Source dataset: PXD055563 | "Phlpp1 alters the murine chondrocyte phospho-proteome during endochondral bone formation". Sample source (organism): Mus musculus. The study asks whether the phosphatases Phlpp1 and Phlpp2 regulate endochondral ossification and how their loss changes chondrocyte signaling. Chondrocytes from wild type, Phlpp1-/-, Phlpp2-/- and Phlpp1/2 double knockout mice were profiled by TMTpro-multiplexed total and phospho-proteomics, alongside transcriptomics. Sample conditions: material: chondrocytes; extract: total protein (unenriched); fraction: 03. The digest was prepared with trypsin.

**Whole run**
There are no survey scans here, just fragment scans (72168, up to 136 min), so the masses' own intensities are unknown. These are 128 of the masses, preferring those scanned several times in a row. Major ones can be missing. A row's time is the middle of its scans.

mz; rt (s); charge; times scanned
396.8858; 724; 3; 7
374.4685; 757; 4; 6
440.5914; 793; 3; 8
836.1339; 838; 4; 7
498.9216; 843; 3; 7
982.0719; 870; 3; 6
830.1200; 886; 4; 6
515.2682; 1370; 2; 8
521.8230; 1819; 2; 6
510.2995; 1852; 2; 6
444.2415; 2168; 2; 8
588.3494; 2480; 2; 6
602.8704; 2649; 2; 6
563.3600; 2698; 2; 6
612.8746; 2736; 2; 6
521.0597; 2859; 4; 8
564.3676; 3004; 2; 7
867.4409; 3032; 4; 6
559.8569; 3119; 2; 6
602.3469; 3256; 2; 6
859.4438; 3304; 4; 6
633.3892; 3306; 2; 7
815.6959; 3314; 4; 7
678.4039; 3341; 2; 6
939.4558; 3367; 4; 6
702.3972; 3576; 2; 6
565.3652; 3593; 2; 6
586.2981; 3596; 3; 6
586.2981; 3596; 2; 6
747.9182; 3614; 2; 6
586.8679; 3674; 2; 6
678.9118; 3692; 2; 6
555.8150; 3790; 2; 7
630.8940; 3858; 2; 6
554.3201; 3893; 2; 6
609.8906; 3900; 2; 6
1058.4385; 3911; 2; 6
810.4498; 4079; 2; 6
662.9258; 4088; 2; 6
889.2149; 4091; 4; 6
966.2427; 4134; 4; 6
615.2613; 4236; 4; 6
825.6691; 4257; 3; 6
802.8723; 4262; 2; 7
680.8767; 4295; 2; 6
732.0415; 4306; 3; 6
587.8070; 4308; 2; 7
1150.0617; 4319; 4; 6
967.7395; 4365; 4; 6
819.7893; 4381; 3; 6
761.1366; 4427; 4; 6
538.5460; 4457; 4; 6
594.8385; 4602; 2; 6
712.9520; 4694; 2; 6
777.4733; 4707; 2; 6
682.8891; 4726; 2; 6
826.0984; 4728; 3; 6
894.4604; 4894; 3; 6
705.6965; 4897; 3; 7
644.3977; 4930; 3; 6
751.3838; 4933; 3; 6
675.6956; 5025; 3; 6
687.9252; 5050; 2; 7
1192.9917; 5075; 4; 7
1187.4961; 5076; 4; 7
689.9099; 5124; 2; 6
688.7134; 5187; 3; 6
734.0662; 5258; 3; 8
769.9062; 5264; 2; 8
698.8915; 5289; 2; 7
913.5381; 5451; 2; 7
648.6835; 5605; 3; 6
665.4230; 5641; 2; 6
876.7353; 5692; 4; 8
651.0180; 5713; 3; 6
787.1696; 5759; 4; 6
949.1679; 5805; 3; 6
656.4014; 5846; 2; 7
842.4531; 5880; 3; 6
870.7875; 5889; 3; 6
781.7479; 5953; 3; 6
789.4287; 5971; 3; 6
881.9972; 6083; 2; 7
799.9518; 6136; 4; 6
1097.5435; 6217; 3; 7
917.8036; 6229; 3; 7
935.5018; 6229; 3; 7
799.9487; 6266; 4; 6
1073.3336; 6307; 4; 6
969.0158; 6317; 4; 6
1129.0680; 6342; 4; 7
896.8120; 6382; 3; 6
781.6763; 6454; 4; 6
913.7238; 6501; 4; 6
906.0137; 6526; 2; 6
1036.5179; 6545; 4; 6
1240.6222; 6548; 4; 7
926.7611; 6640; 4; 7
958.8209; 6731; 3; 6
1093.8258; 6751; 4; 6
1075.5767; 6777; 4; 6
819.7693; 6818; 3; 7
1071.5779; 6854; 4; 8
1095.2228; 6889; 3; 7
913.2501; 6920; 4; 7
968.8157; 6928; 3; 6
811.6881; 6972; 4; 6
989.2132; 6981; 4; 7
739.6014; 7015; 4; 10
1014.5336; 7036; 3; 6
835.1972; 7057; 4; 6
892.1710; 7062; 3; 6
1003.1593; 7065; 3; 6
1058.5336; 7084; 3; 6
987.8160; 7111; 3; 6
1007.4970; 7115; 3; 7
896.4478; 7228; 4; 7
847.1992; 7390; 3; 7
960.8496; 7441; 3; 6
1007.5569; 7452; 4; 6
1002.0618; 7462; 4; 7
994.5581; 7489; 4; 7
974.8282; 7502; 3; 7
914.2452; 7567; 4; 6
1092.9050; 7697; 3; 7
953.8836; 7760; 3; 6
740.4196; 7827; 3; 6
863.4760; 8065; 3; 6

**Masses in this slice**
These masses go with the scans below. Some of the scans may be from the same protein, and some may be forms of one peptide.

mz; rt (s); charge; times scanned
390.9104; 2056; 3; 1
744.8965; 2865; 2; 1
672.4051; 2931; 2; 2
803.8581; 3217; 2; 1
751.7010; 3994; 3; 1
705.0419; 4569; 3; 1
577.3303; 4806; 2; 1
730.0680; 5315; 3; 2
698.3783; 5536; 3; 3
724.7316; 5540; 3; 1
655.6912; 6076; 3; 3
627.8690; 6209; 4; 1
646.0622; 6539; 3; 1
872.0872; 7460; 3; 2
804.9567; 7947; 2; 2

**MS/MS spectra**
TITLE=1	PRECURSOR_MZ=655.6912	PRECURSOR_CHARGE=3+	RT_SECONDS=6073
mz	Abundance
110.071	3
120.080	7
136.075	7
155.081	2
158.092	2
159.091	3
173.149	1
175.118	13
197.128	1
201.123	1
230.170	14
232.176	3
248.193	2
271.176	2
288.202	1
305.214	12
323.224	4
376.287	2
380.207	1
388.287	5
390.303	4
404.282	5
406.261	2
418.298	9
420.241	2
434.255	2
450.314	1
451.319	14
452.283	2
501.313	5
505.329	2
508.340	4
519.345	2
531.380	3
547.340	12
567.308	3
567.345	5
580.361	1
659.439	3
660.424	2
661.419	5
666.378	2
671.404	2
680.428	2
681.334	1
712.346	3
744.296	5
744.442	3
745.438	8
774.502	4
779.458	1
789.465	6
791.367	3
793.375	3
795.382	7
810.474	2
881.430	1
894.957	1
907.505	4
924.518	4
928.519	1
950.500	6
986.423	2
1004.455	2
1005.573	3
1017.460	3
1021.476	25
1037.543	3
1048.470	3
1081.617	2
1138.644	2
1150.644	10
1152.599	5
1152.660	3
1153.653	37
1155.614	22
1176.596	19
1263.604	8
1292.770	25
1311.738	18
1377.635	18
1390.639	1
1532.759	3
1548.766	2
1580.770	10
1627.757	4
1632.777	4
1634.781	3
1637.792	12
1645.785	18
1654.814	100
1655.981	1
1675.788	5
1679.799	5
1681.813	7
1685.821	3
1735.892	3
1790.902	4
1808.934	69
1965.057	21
Candidate: [+304.2071]-LEIEPEWAYGK[+304.2071] plus a sodium ion in place of a proton (+21.982 Da), site not determined
ID confidence: possible, 40%
Source protein: Peptidyl-prolyl cis-trans isomerase FKBP3 (Fkbp3, Q62446), if the peptide is right
Annotation: {"136.08": "imm. Y", "159.09": "imm. W", "305.21": "intact tag", "390.30": "a1", "418.30": "b1", "451.32": "y1", "508.34": "y2", "519.35": "a2", "547.34": "b2", "660.42": "b3", "671.40": "y3", "789.47": "b4", "928.52": "y5", "1037.54": "b6", "1176.60": "y7", "1965.06": "precursor"}

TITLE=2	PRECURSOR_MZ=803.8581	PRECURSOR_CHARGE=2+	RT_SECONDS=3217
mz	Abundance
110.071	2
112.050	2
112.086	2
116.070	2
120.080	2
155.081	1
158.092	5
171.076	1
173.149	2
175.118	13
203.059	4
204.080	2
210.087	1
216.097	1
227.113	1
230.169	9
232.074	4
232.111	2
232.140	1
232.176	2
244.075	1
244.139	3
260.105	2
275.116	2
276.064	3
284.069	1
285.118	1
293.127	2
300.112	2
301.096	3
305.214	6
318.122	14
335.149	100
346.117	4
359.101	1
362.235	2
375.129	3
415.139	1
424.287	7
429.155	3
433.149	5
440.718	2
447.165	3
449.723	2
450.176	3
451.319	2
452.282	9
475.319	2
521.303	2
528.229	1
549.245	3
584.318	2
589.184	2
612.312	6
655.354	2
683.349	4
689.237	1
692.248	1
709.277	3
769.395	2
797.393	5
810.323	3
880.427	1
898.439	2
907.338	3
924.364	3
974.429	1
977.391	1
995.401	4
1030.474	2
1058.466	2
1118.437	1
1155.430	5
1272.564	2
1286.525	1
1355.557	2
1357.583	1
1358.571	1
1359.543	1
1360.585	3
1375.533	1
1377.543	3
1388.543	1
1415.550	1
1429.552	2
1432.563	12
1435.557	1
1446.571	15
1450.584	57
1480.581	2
Candidate: [+304.2071]-FC[+57.0215]ANTC[+57.0215]VDC[+57.0215]R
ID confidence: confident, 99%
Source protein: Four and a half LIM domains protein 1 (Fhl1, P97447)
Annotation: {"112.09": "imm. R-NH3", "120.08": "imm. F", "158.09": "y1-NH3", "175.12": "y1", "204.08": "internal-C[+57.0215]A-CO", "216.10": "internal-NT", "232.07": "internal-C[+57.0215]A", "232.11": "internal-C[+57.0215]V-CO", "260.11": "internal-C[+57.0215]V", "276.06": "internal-DC[+57.0215]", "305.21": "intact tag", "318.12": "y2-NH3", "335.15": "y2", "346.12": "internal-C[+57.0215]AN", "375.13": "internal-C[+57.0215]VD", "424.29": "a1", "433.15": "y3-NH3", "447.17": "internal-C[+57.0215]ANT", "450.18": "y3", "452.28": "b1", "549.25": "y4", "584.32": "a2", "612.31": "b2", "655.35": "a3", "683.35": "b3", "692.25": "y5-NH3", "709.28": "y5", "769.40": "a4", "797.39": "b4", "810.32": "y6", "880.43": "b5-H2O", "898.44": "b5", "907.34": "y7-NH3", "924.36": "y7", "977.39": "y8-H2O", "995.40": "y8", "1030.47": "a6", "1058.47": "b6", "1155.43": "y9", "1272.56": "b8"}

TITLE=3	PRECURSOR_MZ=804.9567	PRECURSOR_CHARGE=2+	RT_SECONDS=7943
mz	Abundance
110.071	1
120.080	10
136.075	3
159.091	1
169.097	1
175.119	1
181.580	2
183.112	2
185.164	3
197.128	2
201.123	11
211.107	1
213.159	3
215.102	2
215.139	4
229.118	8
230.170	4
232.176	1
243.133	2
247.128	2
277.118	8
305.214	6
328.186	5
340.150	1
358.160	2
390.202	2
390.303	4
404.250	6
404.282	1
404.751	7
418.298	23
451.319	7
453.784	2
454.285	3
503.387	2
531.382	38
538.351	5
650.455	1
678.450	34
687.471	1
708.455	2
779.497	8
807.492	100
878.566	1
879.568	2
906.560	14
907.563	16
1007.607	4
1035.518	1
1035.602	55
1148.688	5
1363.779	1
Candidate: [+304.2071]-LIFEVELVDID
ID confidence: confident, 99%
Source protein: Peptidyl-prolyl cis-trans isomerase FKBP3 (Fkbp3, Q62446)
Annotation: {"120.08": "imm. F", "185.16": "internal-LV-CO", "213.16": "internal-LV", "215.10": "internal-VD", "215.14": "internal-EL-CO", "229.12": "y2-H2O", "243.13": "internal-EL", "247.13": "y2", "277.12": "internal-FE", "305.21": "intact tag", "328.19": "internal-LVD", "340.15": "internal-EVE-H2O", "358.16": "internal-EVE", "390.20": "internal-IFE", "390.30": "a1", "418.30": "b1", "503.39": "a2", "531.38": "b2", "650.46": "a3", "678.45": "b3", "779.50": "a4", "807.49": "b4", "878.57": "a5", "906.56": "b5", "1007.61": "a6", "1035.60": "b6", "1148.69": "b7"}

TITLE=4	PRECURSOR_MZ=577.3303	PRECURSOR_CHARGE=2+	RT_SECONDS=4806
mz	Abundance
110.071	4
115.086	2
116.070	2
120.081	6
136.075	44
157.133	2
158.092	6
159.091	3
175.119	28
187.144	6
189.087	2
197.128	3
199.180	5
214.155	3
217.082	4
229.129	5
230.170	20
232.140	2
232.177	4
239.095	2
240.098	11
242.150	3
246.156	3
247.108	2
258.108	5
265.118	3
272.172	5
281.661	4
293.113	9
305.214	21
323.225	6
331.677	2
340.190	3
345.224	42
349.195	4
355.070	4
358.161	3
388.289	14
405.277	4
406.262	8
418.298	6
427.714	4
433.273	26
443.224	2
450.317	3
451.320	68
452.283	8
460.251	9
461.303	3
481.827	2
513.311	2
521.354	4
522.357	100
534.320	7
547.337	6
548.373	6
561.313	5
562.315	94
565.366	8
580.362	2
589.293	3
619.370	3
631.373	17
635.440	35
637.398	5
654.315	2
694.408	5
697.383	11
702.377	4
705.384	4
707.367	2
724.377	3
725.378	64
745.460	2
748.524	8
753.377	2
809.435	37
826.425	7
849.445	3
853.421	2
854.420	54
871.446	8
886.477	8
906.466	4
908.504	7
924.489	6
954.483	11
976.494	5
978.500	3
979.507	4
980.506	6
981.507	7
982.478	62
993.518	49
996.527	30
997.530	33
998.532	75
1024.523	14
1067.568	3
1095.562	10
Candidate: [+304.2071]-FLEDVAR
ID confidence: probable, 90%
Source protein: Box C/D snoRNA protein 1 (Znhit6, Q3UFB2)
Annotation: {"120.08": "imm. F", "158.09": "y1-NH3", "175.12": "y1", "229.13": "y2-NH3", "246.16": "y2", "305.21": "intact tag", "345.22": "y3", "443.22": "y4-NH3", "452.28": "b1", "460.25": "y4", "565.37": "b2", "589.29": "y5", "694.41": "b3", "702.38": "y6", "809.44": "b4", "908.50": "b5"}

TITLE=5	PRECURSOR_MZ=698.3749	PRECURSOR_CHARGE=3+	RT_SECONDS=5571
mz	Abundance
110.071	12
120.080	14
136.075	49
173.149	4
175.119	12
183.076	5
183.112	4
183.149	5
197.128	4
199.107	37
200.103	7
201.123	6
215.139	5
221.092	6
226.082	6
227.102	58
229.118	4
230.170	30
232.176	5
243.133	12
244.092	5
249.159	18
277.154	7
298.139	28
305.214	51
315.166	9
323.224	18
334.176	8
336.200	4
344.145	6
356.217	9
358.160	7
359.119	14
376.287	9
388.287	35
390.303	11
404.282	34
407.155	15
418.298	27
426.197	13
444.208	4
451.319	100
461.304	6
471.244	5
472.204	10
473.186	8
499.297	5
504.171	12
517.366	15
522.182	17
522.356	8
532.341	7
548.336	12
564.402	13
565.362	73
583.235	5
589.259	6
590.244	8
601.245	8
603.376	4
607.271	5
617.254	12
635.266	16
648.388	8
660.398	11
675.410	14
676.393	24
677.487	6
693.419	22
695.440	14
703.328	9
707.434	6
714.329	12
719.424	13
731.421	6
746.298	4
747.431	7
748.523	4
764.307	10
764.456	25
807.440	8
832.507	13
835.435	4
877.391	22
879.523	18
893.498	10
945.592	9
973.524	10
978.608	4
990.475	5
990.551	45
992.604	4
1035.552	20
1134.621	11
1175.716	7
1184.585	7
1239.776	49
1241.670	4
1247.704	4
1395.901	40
Candidate: IYGADDIELLPEAQNK[+304.2071]
ID confidence: confident, 98%
Source protein: C-1-tetrahydrofolate synthase, cytoplasmic (Mthfd1, Q922D8)
Annotation: {"136.08": "imm. Y", "244.09": "internal-GAD", "249.16": "a2", "277.15": "b2", "298.14": "internal-PEA", "305.21": "intact tag", "334.18": "b3", "344.15": "internal-DDI", "356.22": "internal-IEL", "358.16": "internal-DIE", "359.12": "internal-GADD", "407.16": "internal-YGAD", "426.20": "internal-PEAQ", "451.32": "y1", "471.24": "internal-DIEL", "473.19": "internal-DDIE", "548.34": "y2-NH3", "565.36": "y2", "607.27": "a6", "617.25": "b6-H2O", "635.27": "b6", "675.41": "y3-H2O", "676.39": "y3-NH3", "693.42": "y3", "747.43": "y4-NH3", "764.46": "y4", "877.39": "b8", "893.50": "y5", "973.52": "y6-NH3", "990.48": "b9", "990.55": "y6"}

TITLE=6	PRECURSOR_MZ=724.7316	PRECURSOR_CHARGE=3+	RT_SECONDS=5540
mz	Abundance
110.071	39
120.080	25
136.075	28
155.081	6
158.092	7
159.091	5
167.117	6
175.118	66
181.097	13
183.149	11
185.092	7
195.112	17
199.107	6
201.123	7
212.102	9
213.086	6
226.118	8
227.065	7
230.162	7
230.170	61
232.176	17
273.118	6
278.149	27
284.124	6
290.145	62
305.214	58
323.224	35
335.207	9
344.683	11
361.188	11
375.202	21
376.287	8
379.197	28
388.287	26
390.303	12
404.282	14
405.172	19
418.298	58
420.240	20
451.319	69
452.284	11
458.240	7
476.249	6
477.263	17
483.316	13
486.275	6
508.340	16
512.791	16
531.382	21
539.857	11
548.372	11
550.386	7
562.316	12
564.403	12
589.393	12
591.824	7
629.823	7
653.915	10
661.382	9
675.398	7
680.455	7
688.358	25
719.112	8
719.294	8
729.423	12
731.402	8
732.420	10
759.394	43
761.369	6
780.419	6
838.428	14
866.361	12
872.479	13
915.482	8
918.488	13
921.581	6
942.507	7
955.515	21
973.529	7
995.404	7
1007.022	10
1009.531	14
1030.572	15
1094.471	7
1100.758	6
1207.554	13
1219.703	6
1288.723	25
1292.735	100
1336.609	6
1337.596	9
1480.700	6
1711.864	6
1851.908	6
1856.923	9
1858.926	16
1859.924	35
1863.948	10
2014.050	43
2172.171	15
Candidate: [+304.2071]-VK[+304.2071]ELVEFAQDDDR
ID confidence: confident, 99%
Source protein: Clathrin interactor 1 (Clint1, Q99KN9)
Annotation: {"120.08": "imm. F", "158.09": "y1-NH3", "175.12": "y1", "273.12": "y2-NH3", "290.15": "y2", "305.21": "intact tag", "376.29": "a1", "404.28": "b1", "405.17": "y3", "483.32": "b3 2+", "539.86": "b4 2+", "589.39": "b5 2+", "653.92": "b6 2+", "719.29": "y6", "866.36": "y7", "995.40": "y8", "1094.47": "y9", "1207.55": "y10", "1336.61": "y11", "2172.17": "precursor"}

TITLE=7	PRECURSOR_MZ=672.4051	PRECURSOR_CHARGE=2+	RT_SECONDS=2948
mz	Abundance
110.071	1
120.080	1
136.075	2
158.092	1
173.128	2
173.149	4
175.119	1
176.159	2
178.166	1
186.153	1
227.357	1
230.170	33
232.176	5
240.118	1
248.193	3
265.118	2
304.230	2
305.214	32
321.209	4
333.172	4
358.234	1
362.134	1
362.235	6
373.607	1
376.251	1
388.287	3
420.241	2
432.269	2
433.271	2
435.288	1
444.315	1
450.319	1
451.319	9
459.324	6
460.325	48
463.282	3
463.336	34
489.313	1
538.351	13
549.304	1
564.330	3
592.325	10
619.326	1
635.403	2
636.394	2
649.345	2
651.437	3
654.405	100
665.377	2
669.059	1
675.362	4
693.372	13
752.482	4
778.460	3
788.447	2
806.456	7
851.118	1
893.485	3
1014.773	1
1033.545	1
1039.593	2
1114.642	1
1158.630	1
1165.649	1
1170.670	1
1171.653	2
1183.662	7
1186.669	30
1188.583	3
Candidate: [+304.2071]-GTETISK[+304.2071]
ID confidence: confident, 98%
Source protein: Peptidyl-prolyl cis-trans isomerase FKBP3 (Fkbp3, Q62446)
Annotation: {"305.21": "intact tag", "362.24": "b1", "435.29": "a2", "451.32": "y1", "463.28": "b2", "538.35": "y2", "564.33": "a3", "592.33": "b3", "651.44": "y3", "665.38": "a4", "675.36": "b4-H2O", "693.37": "b4", "752.48": "y4", "778.46": "a5", "788.45": "b5-H2O", "806.46": "b5", "893.49": "b6"}

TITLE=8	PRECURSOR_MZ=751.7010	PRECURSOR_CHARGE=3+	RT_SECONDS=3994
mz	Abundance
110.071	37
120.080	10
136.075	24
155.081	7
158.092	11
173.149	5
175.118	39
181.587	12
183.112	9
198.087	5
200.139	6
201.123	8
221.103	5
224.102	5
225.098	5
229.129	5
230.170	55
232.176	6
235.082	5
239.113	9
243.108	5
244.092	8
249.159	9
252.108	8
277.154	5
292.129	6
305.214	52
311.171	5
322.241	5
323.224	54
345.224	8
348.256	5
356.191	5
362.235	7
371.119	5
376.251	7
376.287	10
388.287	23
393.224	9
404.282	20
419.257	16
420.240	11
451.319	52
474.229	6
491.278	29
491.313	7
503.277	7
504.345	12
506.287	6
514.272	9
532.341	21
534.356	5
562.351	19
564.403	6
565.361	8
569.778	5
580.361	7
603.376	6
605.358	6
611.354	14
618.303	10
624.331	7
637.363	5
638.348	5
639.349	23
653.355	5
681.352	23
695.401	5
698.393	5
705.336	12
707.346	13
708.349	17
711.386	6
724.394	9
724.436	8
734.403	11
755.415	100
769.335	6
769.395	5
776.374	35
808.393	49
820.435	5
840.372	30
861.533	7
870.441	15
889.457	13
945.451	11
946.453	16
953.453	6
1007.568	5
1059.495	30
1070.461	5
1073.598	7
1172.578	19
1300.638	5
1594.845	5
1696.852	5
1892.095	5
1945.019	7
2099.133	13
Candidate: [+304.2071]-M[+15.9949]DDSALQLNHTANEFAR
ID confidence: confident, 99%
Source protein: Sorting nexin-18 (Snx18, Q91ZR2)
Annotation: {"110.07": "imm. H", "120.08": "imm. F", "158.09": "y1-NH3", "175.12": "y1", "229.13": "y2-NH3", "305.21": "intact tag", "356.19": "internal-QLN", "393.22": "y3", "503.28": "b2-CH4SO", "618.30": "y5-H2O", "705.34": "b4-CH4SO", "707.35": "y6", "769.34": "b4", "776.37": "b5-CH4SO", "808.39": "y7", "840.37": "b5", "889.46": "b6-CH4SO", "945.45": "y8", "953.45": "b6", "1059.50": "y9", "1172.58": "y10", "1300.64": "y11"}

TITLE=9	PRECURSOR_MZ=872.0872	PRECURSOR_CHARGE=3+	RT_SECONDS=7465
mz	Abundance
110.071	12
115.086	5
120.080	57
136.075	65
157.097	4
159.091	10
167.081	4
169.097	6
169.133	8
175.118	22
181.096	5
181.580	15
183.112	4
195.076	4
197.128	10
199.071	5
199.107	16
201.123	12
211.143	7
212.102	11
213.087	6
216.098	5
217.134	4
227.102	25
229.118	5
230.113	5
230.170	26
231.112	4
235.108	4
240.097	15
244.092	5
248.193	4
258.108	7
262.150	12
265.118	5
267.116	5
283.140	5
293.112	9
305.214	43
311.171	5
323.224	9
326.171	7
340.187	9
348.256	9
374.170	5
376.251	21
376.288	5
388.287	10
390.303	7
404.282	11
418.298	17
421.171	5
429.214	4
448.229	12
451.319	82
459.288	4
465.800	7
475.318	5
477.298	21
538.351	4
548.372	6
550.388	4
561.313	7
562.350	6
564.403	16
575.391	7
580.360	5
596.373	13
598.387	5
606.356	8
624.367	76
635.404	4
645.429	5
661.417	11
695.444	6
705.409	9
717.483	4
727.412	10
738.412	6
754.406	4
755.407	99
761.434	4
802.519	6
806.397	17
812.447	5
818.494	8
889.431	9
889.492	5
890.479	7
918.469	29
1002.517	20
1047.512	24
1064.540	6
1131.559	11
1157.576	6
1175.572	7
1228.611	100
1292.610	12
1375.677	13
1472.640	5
Candidate: [+304.2071]-ATFMYEQFPELM[+15.9949]NMLWSR
ID confidence: confident, 98%
Source protein: Clathrin interactor 1 (Clint1, Q99KN9)
Annotation: {"120.08": "imm. F", "136.08": "imm. Y", "159.09": "imm. W", "175.12": "y1", "262.15": "y2", "305.21": "intact tag", "340.19": "internal-PEL", "348.26": "a1", "374.17": "internal-FPE", "376.25": "b1", "421.17": "internal-YEQ", "448.23": "y3", "459.29": "b2-H2O", "477.30": "b2", "561.31": "y4", "596.37": "a3", "606.36": "b3-H2O", "624.37": "b3", "727.41": "a4", "755.41": "b4", "806.40": "y6", "889.43": "y7-CH4SO", "890.48": "a5", "918.47": "b5", "1002.52": "y8-CH4SO", "1047.51": "b6", "1131.56": "y9-CH4SO", "1175.57": "b7", "1228.61": "y10-CH4SO", "1292.61": "y10", "1375.68": "y11-CH4SO"}

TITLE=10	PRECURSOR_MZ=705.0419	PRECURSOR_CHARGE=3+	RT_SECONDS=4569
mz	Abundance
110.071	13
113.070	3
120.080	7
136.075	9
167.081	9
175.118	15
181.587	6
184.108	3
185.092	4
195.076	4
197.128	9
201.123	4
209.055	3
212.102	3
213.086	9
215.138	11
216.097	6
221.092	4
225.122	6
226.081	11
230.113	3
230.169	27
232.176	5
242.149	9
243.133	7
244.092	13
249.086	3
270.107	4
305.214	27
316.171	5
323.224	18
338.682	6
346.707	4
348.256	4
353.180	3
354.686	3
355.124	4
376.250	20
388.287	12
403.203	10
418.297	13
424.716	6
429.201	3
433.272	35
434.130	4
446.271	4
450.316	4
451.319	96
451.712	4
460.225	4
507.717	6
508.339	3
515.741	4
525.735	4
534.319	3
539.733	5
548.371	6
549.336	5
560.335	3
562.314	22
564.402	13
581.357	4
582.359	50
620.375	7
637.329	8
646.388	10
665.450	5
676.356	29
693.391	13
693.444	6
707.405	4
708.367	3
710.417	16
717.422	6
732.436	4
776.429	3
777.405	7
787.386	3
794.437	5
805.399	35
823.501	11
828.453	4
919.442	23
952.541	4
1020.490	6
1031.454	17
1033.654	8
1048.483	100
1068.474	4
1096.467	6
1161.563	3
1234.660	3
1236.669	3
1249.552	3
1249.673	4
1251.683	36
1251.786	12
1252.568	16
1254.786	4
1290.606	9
Candidate: [+304.2071]-QENENELELQMK[+304.2071]
ID confidence: confident, 99%
Source protein: WD repeat-containing protein 75 (Wdr75, Q3U821)
Annotation: {"215.14": "internal-EL-CO", "216.10": "internal-EN-CO", "225.12": "internal-EL-H2O", "226.08": "internal-EN-H2O", "242.15": "internal-LQ", "243.13": "internal-EL", "244.09": "internal-EN", "305.21": "intact tag", "433.27": "b1", "451.32": "y1", "534.32": "a2", "562.31": "b2", "582.36": "y2", "676.36": "b3", "693.39": "y3-NH3", "710.42": "y3", "777.41": "a4", "787.39": "b4-H2O", "805.40": "b4", "823.50": "y4", "919.44": "b5", "952.54": "y5", "1020.49": "a6", "1031.45": "b6-NH3", "1048.48": "b6", "1161.56": "b7", "1290.61": "b8"}

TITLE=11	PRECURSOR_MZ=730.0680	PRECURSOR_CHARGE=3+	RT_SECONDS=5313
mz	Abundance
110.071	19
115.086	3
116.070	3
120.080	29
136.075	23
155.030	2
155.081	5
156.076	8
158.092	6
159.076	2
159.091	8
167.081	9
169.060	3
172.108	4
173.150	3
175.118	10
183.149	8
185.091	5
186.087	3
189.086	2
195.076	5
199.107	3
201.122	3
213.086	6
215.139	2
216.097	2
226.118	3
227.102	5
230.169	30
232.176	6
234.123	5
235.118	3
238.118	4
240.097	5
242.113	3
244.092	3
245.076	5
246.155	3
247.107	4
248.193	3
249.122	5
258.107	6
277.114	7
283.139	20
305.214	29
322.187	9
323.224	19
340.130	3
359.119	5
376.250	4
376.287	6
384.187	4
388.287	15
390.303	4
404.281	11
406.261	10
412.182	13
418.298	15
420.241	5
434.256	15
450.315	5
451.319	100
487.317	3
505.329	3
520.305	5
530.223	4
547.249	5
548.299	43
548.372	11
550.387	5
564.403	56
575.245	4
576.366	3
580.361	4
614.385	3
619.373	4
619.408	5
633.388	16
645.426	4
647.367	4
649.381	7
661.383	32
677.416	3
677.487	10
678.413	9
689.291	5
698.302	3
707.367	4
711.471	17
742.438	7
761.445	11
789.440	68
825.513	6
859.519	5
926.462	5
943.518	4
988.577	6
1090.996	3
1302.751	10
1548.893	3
Candidate: [+304.2071]-ENIQPGQEYNFLK[+304.2071]
ID confidence: confident, 99%
Source protein: Tolloid-like protein 1 (Tll1, Q62381) (or a close relative)
Annotation: {"120.08": "imm. F", "136.08": "imm. Y", "155.08": "internal-PG", "158.09": "internal-GQ-CO", "186.09": "internal-GQ", "226.12": "internal-QP", "240.10": "internal-QE-H2O", "258.11": "internal-QE", "283.14": "internal-QPG", "305.21": "intact tag", "406.26": "a1", "412.18": "internal-PGQE", "434.26": "b1", "451.32": "y1", "520.31": "a2", "548.30": "b2", "564.40": "y2", "575.25": "internal-PGQEY", "633.39": "a3", "661.38": "b3", "689.29": "internal-PGQEYN", "711.47": "y3", "761.45": "a4", "789.44": "b4", "825.51": "y4", "943.52": "b6", "988.58": "y5"}

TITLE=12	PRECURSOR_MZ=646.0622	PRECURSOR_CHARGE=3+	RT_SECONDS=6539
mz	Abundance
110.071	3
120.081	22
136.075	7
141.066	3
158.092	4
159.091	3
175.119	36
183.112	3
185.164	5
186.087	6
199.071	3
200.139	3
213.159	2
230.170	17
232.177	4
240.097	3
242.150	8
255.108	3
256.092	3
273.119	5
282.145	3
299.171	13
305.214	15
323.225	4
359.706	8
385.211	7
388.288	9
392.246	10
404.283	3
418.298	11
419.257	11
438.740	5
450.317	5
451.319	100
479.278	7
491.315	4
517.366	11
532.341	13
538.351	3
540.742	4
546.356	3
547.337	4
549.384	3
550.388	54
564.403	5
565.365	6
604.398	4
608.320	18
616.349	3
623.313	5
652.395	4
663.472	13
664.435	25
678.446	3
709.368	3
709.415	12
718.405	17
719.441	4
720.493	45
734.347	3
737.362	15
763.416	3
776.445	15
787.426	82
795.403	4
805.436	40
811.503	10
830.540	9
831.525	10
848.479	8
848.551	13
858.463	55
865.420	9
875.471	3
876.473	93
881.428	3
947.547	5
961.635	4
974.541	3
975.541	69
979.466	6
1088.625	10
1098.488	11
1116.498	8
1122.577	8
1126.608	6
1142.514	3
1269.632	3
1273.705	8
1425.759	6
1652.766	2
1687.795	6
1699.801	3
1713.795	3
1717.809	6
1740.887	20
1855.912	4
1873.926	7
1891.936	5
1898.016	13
Candidate: [+304.2071]-NLDASAVIQGLVK[+304.2071]
ID confidence: confident, 99%
Source protein: WD repeat-containing protein 75 (Wdr75, Q3U821)
Annotation: {"158.09": "internal-QG-CO", "185.16": "internal-VI-CO", "186.09": "internal-QG", "213.16": "internal-VI", "242.15": "internal-IQ", "299.17": "internal-IQG", "305.21": "intact tag", "419.26": "b1", "451.32": "y1", "532.34": "b2", "550.39": "y2", "663.47": "y3", "718.41": "b4", "720.49": "y4", "787.43": "b5-H2O", "805.44": "b5", "831.53": "y5-NH3", "848.48": "a6", "848.55": "y5", "858.46": "b6-H2O", "876.47": "b6", "947.55": "a7", "961.64": "y6", "975.54": "b7", "1088.63": "b8", "1273.71": "b10"}
Probably mixed in: [+304.2071]-LVFFAEDVGSNK[+304.2071] (3+, m/z 645.37): b2 517.37, y2 565.37, y3 652.40, b3 664.44, y4 709.42, b4 811.50, b7 1126.61

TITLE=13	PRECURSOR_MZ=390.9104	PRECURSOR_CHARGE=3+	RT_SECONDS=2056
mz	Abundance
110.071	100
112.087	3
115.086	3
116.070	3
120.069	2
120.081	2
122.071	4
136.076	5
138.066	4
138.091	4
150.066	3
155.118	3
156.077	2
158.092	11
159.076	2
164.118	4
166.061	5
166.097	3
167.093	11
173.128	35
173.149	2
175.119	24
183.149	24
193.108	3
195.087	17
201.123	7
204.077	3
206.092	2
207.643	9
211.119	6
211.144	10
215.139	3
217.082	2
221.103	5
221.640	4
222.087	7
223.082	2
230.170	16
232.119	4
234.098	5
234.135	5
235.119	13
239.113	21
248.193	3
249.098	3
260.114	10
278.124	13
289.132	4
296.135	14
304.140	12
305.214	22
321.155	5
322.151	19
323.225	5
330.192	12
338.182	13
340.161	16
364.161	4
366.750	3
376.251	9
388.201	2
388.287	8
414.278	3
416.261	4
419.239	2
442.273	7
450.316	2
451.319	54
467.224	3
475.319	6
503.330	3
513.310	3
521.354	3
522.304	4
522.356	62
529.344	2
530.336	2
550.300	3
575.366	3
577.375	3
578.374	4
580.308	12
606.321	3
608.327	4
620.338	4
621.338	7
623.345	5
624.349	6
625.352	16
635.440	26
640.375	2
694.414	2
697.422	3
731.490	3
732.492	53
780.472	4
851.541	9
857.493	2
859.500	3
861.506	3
Candidate: unidentified

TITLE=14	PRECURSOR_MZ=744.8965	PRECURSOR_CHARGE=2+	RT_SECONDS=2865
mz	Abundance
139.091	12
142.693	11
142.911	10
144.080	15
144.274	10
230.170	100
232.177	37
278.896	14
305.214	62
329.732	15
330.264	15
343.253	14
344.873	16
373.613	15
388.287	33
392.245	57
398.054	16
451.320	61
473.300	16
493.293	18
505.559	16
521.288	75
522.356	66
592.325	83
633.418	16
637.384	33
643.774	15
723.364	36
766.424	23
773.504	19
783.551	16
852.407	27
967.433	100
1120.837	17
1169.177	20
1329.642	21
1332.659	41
Candidate: [+304.2071]-SEAMEDAK[+304.2071]
ID confidence: confident, 99%
Source protein: Box C/D snoRNA protein 1 (Znhit6, Q3UFB2)
Annotation: {"305.21": "intact tag", "392.25": "b1", "451.32": "y1", "493.29": "a2", "521.29": "b2", "522.36": "y2", "592.33": "b3", "637.38": "y3", "723.36": "b4", "766.42": "y4", "852.41": "b5", "967.43": "b6"}

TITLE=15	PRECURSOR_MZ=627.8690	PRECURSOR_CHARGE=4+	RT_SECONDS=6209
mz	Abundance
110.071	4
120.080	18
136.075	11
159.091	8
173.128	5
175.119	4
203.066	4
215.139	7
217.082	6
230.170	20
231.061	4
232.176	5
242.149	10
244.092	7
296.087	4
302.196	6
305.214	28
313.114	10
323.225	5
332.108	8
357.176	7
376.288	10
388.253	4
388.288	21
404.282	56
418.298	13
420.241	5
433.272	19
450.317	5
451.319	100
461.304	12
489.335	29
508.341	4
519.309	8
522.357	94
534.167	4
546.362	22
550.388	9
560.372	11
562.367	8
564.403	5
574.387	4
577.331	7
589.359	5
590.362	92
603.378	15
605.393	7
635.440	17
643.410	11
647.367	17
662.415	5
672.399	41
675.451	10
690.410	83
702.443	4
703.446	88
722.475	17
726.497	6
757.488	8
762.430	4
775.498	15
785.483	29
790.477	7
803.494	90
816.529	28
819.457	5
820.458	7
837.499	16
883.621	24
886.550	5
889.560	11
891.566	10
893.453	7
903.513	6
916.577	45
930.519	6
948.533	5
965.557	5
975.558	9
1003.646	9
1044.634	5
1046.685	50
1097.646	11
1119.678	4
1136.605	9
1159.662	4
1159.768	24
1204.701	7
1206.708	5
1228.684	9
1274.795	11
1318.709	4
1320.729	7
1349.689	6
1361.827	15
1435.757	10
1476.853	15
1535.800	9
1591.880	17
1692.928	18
Candidate: [+304.2071]-VWILTDDSDIYK[+304.2071]K[+304.2071]
ID confidence: confident, 99%
Source protein: WD repeat-containing protein 75 (Wdr75, Q3U821)
Annotation: {"136.08": "imm. Y", "159.09": "imm. W", "305.21": "intact tag", "332.11": "internal-TDD", "376.29": "a1", "404.28": "b1", "451.32": "y1", "562.37": "a2", "590.36": "b2", "675.45": "a3", "703.45": "b3", "816.53": "b4", "883.62": "y2", "903.51": "y10 2+", "1046.69": "y3", "1159.77": "y4", "1274.80": "y5", "1349.69": "b9", "1361.83": "y6", "1476.85": "y7", "1591.88": "y8", "1692.93": "y9"}
Probably mixed in: [+304.2071]-DVQLSTIELSITTR (3+, m/z 627.36): y1 175.12, b2 519.31, y5 577.33, b3 647.37, y6 690.41, y7 819.46, b6 948.53

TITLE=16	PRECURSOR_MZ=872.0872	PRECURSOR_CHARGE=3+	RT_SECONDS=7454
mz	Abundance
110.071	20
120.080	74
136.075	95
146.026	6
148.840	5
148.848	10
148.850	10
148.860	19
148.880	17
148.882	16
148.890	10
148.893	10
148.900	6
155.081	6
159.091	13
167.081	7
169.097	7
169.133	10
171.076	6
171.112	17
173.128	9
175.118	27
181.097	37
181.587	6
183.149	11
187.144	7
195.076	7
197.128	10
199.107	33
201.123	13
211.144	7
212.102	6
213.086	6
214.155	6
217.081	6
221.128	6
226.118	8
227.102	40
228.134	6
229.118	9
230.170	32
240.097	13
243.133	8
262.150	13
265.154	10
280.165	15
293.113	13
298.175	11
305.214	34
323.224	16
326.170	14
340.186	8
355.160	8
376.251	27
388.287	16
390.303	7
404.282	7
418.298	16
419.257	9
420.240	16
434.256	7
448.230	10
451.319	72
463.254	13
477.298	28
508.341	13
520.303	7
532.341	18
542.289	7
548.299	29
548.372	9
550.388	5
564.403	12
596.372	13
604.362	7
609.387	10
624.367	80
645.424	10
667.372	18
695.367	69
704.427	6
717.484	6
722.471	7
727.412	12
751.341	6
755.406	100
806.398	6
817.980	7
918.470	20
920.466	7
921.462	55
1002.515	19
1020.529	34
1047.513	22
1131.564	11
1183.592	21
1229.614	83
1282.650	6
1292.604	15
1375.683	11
The same precursor as scan 9 and at about the same time. Shared peaks include scan 9's b4, b5, b6, y1, y2, y3, y6 and y10.
Candidate: [+304.2071]-ATFMYEQFPELM[+15.9949]NMLWSR
ID confidence: probable, 95%
Source protein: Clathrin interactor 1 (Clint1, Q99KN9)
Annotation: {"120.08": "imm. F", "136.08": "imm. Y", "159.09": "imm. W", "175.12": "y1", "262.15": "y2", "305.21": "intact tag", "340.19": "internal-PEL", "376.25": "b1", "448.23": "y3", "477.30": "b2", "596.37": "a3", "624.37": "b3", "727.41": "a4", "755.41": "b4", "806.40": "y6", "918.47": "b5", "1002.52": "y8-CH4SO", "1047.51": "b6", "1131.56": "y9-CH4SO", "1292.60": "y10", "1375.68": "y11-CH4SO"}

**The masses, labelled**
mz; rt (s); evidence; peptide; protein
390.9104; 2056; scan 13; unknown; -
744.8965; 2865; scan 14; [+304.2071]-SEAMEDAK[+304.2071]; Znhit6
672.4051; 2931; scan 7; [+304.2071]-GTETISK[+304.2071]; Fkbp3
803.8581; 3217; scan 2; [+304.2071]-FC[+57.0215]ANTC[+57.0215]VDC[+57.0215]R; Fhl1
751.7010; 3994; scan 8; [+304.2071]-M[+15.9949]DDSALQLNHTANEFAR; Snx18
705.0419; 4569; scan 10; [+304.2071]-QENENELELQMK[+304.2071]; Wdr75
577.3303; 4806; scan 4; [+304.2071]-FLEDVAR; Znhit6
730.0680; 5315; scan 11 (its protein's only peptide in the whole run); [+304.2071]-ENIQPGQEYNFLK[+304.2071]; Tll1 (or a close relative) (rests on one peptide)
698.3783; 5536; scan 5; IYGADDIELLPEAQNK[+304.2071]; Mthfd1
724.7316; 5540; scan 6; [+304.2071]-VK[+304.2071]ELVEFAQDDDR; Clint1
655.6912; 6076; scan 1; [+304.2071]-LEIEPEWAYGK[+304.2071] with a sodium ion in place of a proton (+21.982 Da); the site is not settled (only a guess); Fkbp3, if the peptide is right
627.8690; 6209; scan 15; [+304.2071]-VWILTDDSDIYK[+304.2071]K[+304.2071]; Wdr75
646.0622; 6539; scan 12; [+304.2071]-NLDASAVIQGLVK[+304.2071]; Wdr75
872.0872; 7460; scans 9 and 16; [+304.2071]-ATFMYEQFPELM[+15.9949]NMLWSR; Clint1
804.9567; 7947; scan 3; [+304.2071]-LIFEVELVDID; Fkbp3

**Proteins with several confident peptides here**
- Scans 3 and 7: 2 peptides of Peptidyl-prolyl cis-trans isomerase FKBP3 (Fkbp3, Q62446). These scans cover residues 74-80 and 214-224 of its 224 residues. Scan 1 may belong here too.
- Scans 4 and 14: 2 peptides of Box C/D snoRNA protein 1 (Znhit6, Q3UFB2). These scans cover residues 182-189 and 271-277 of its 460 residues.
- Scans 6, 9 and 16: 2 peptides of Clathrin interactor 1 (Clint1, Q99KN9). These scans cover residues 58-75 and 140-152 of its 631 residues.
- Scans 10, 12 and 15: 3 peptides of WD repeat-containing protein 75 (Wdr75, Q3U821). These scans cover residues 319-331, 408-419 and 471-483 of its 830 residues.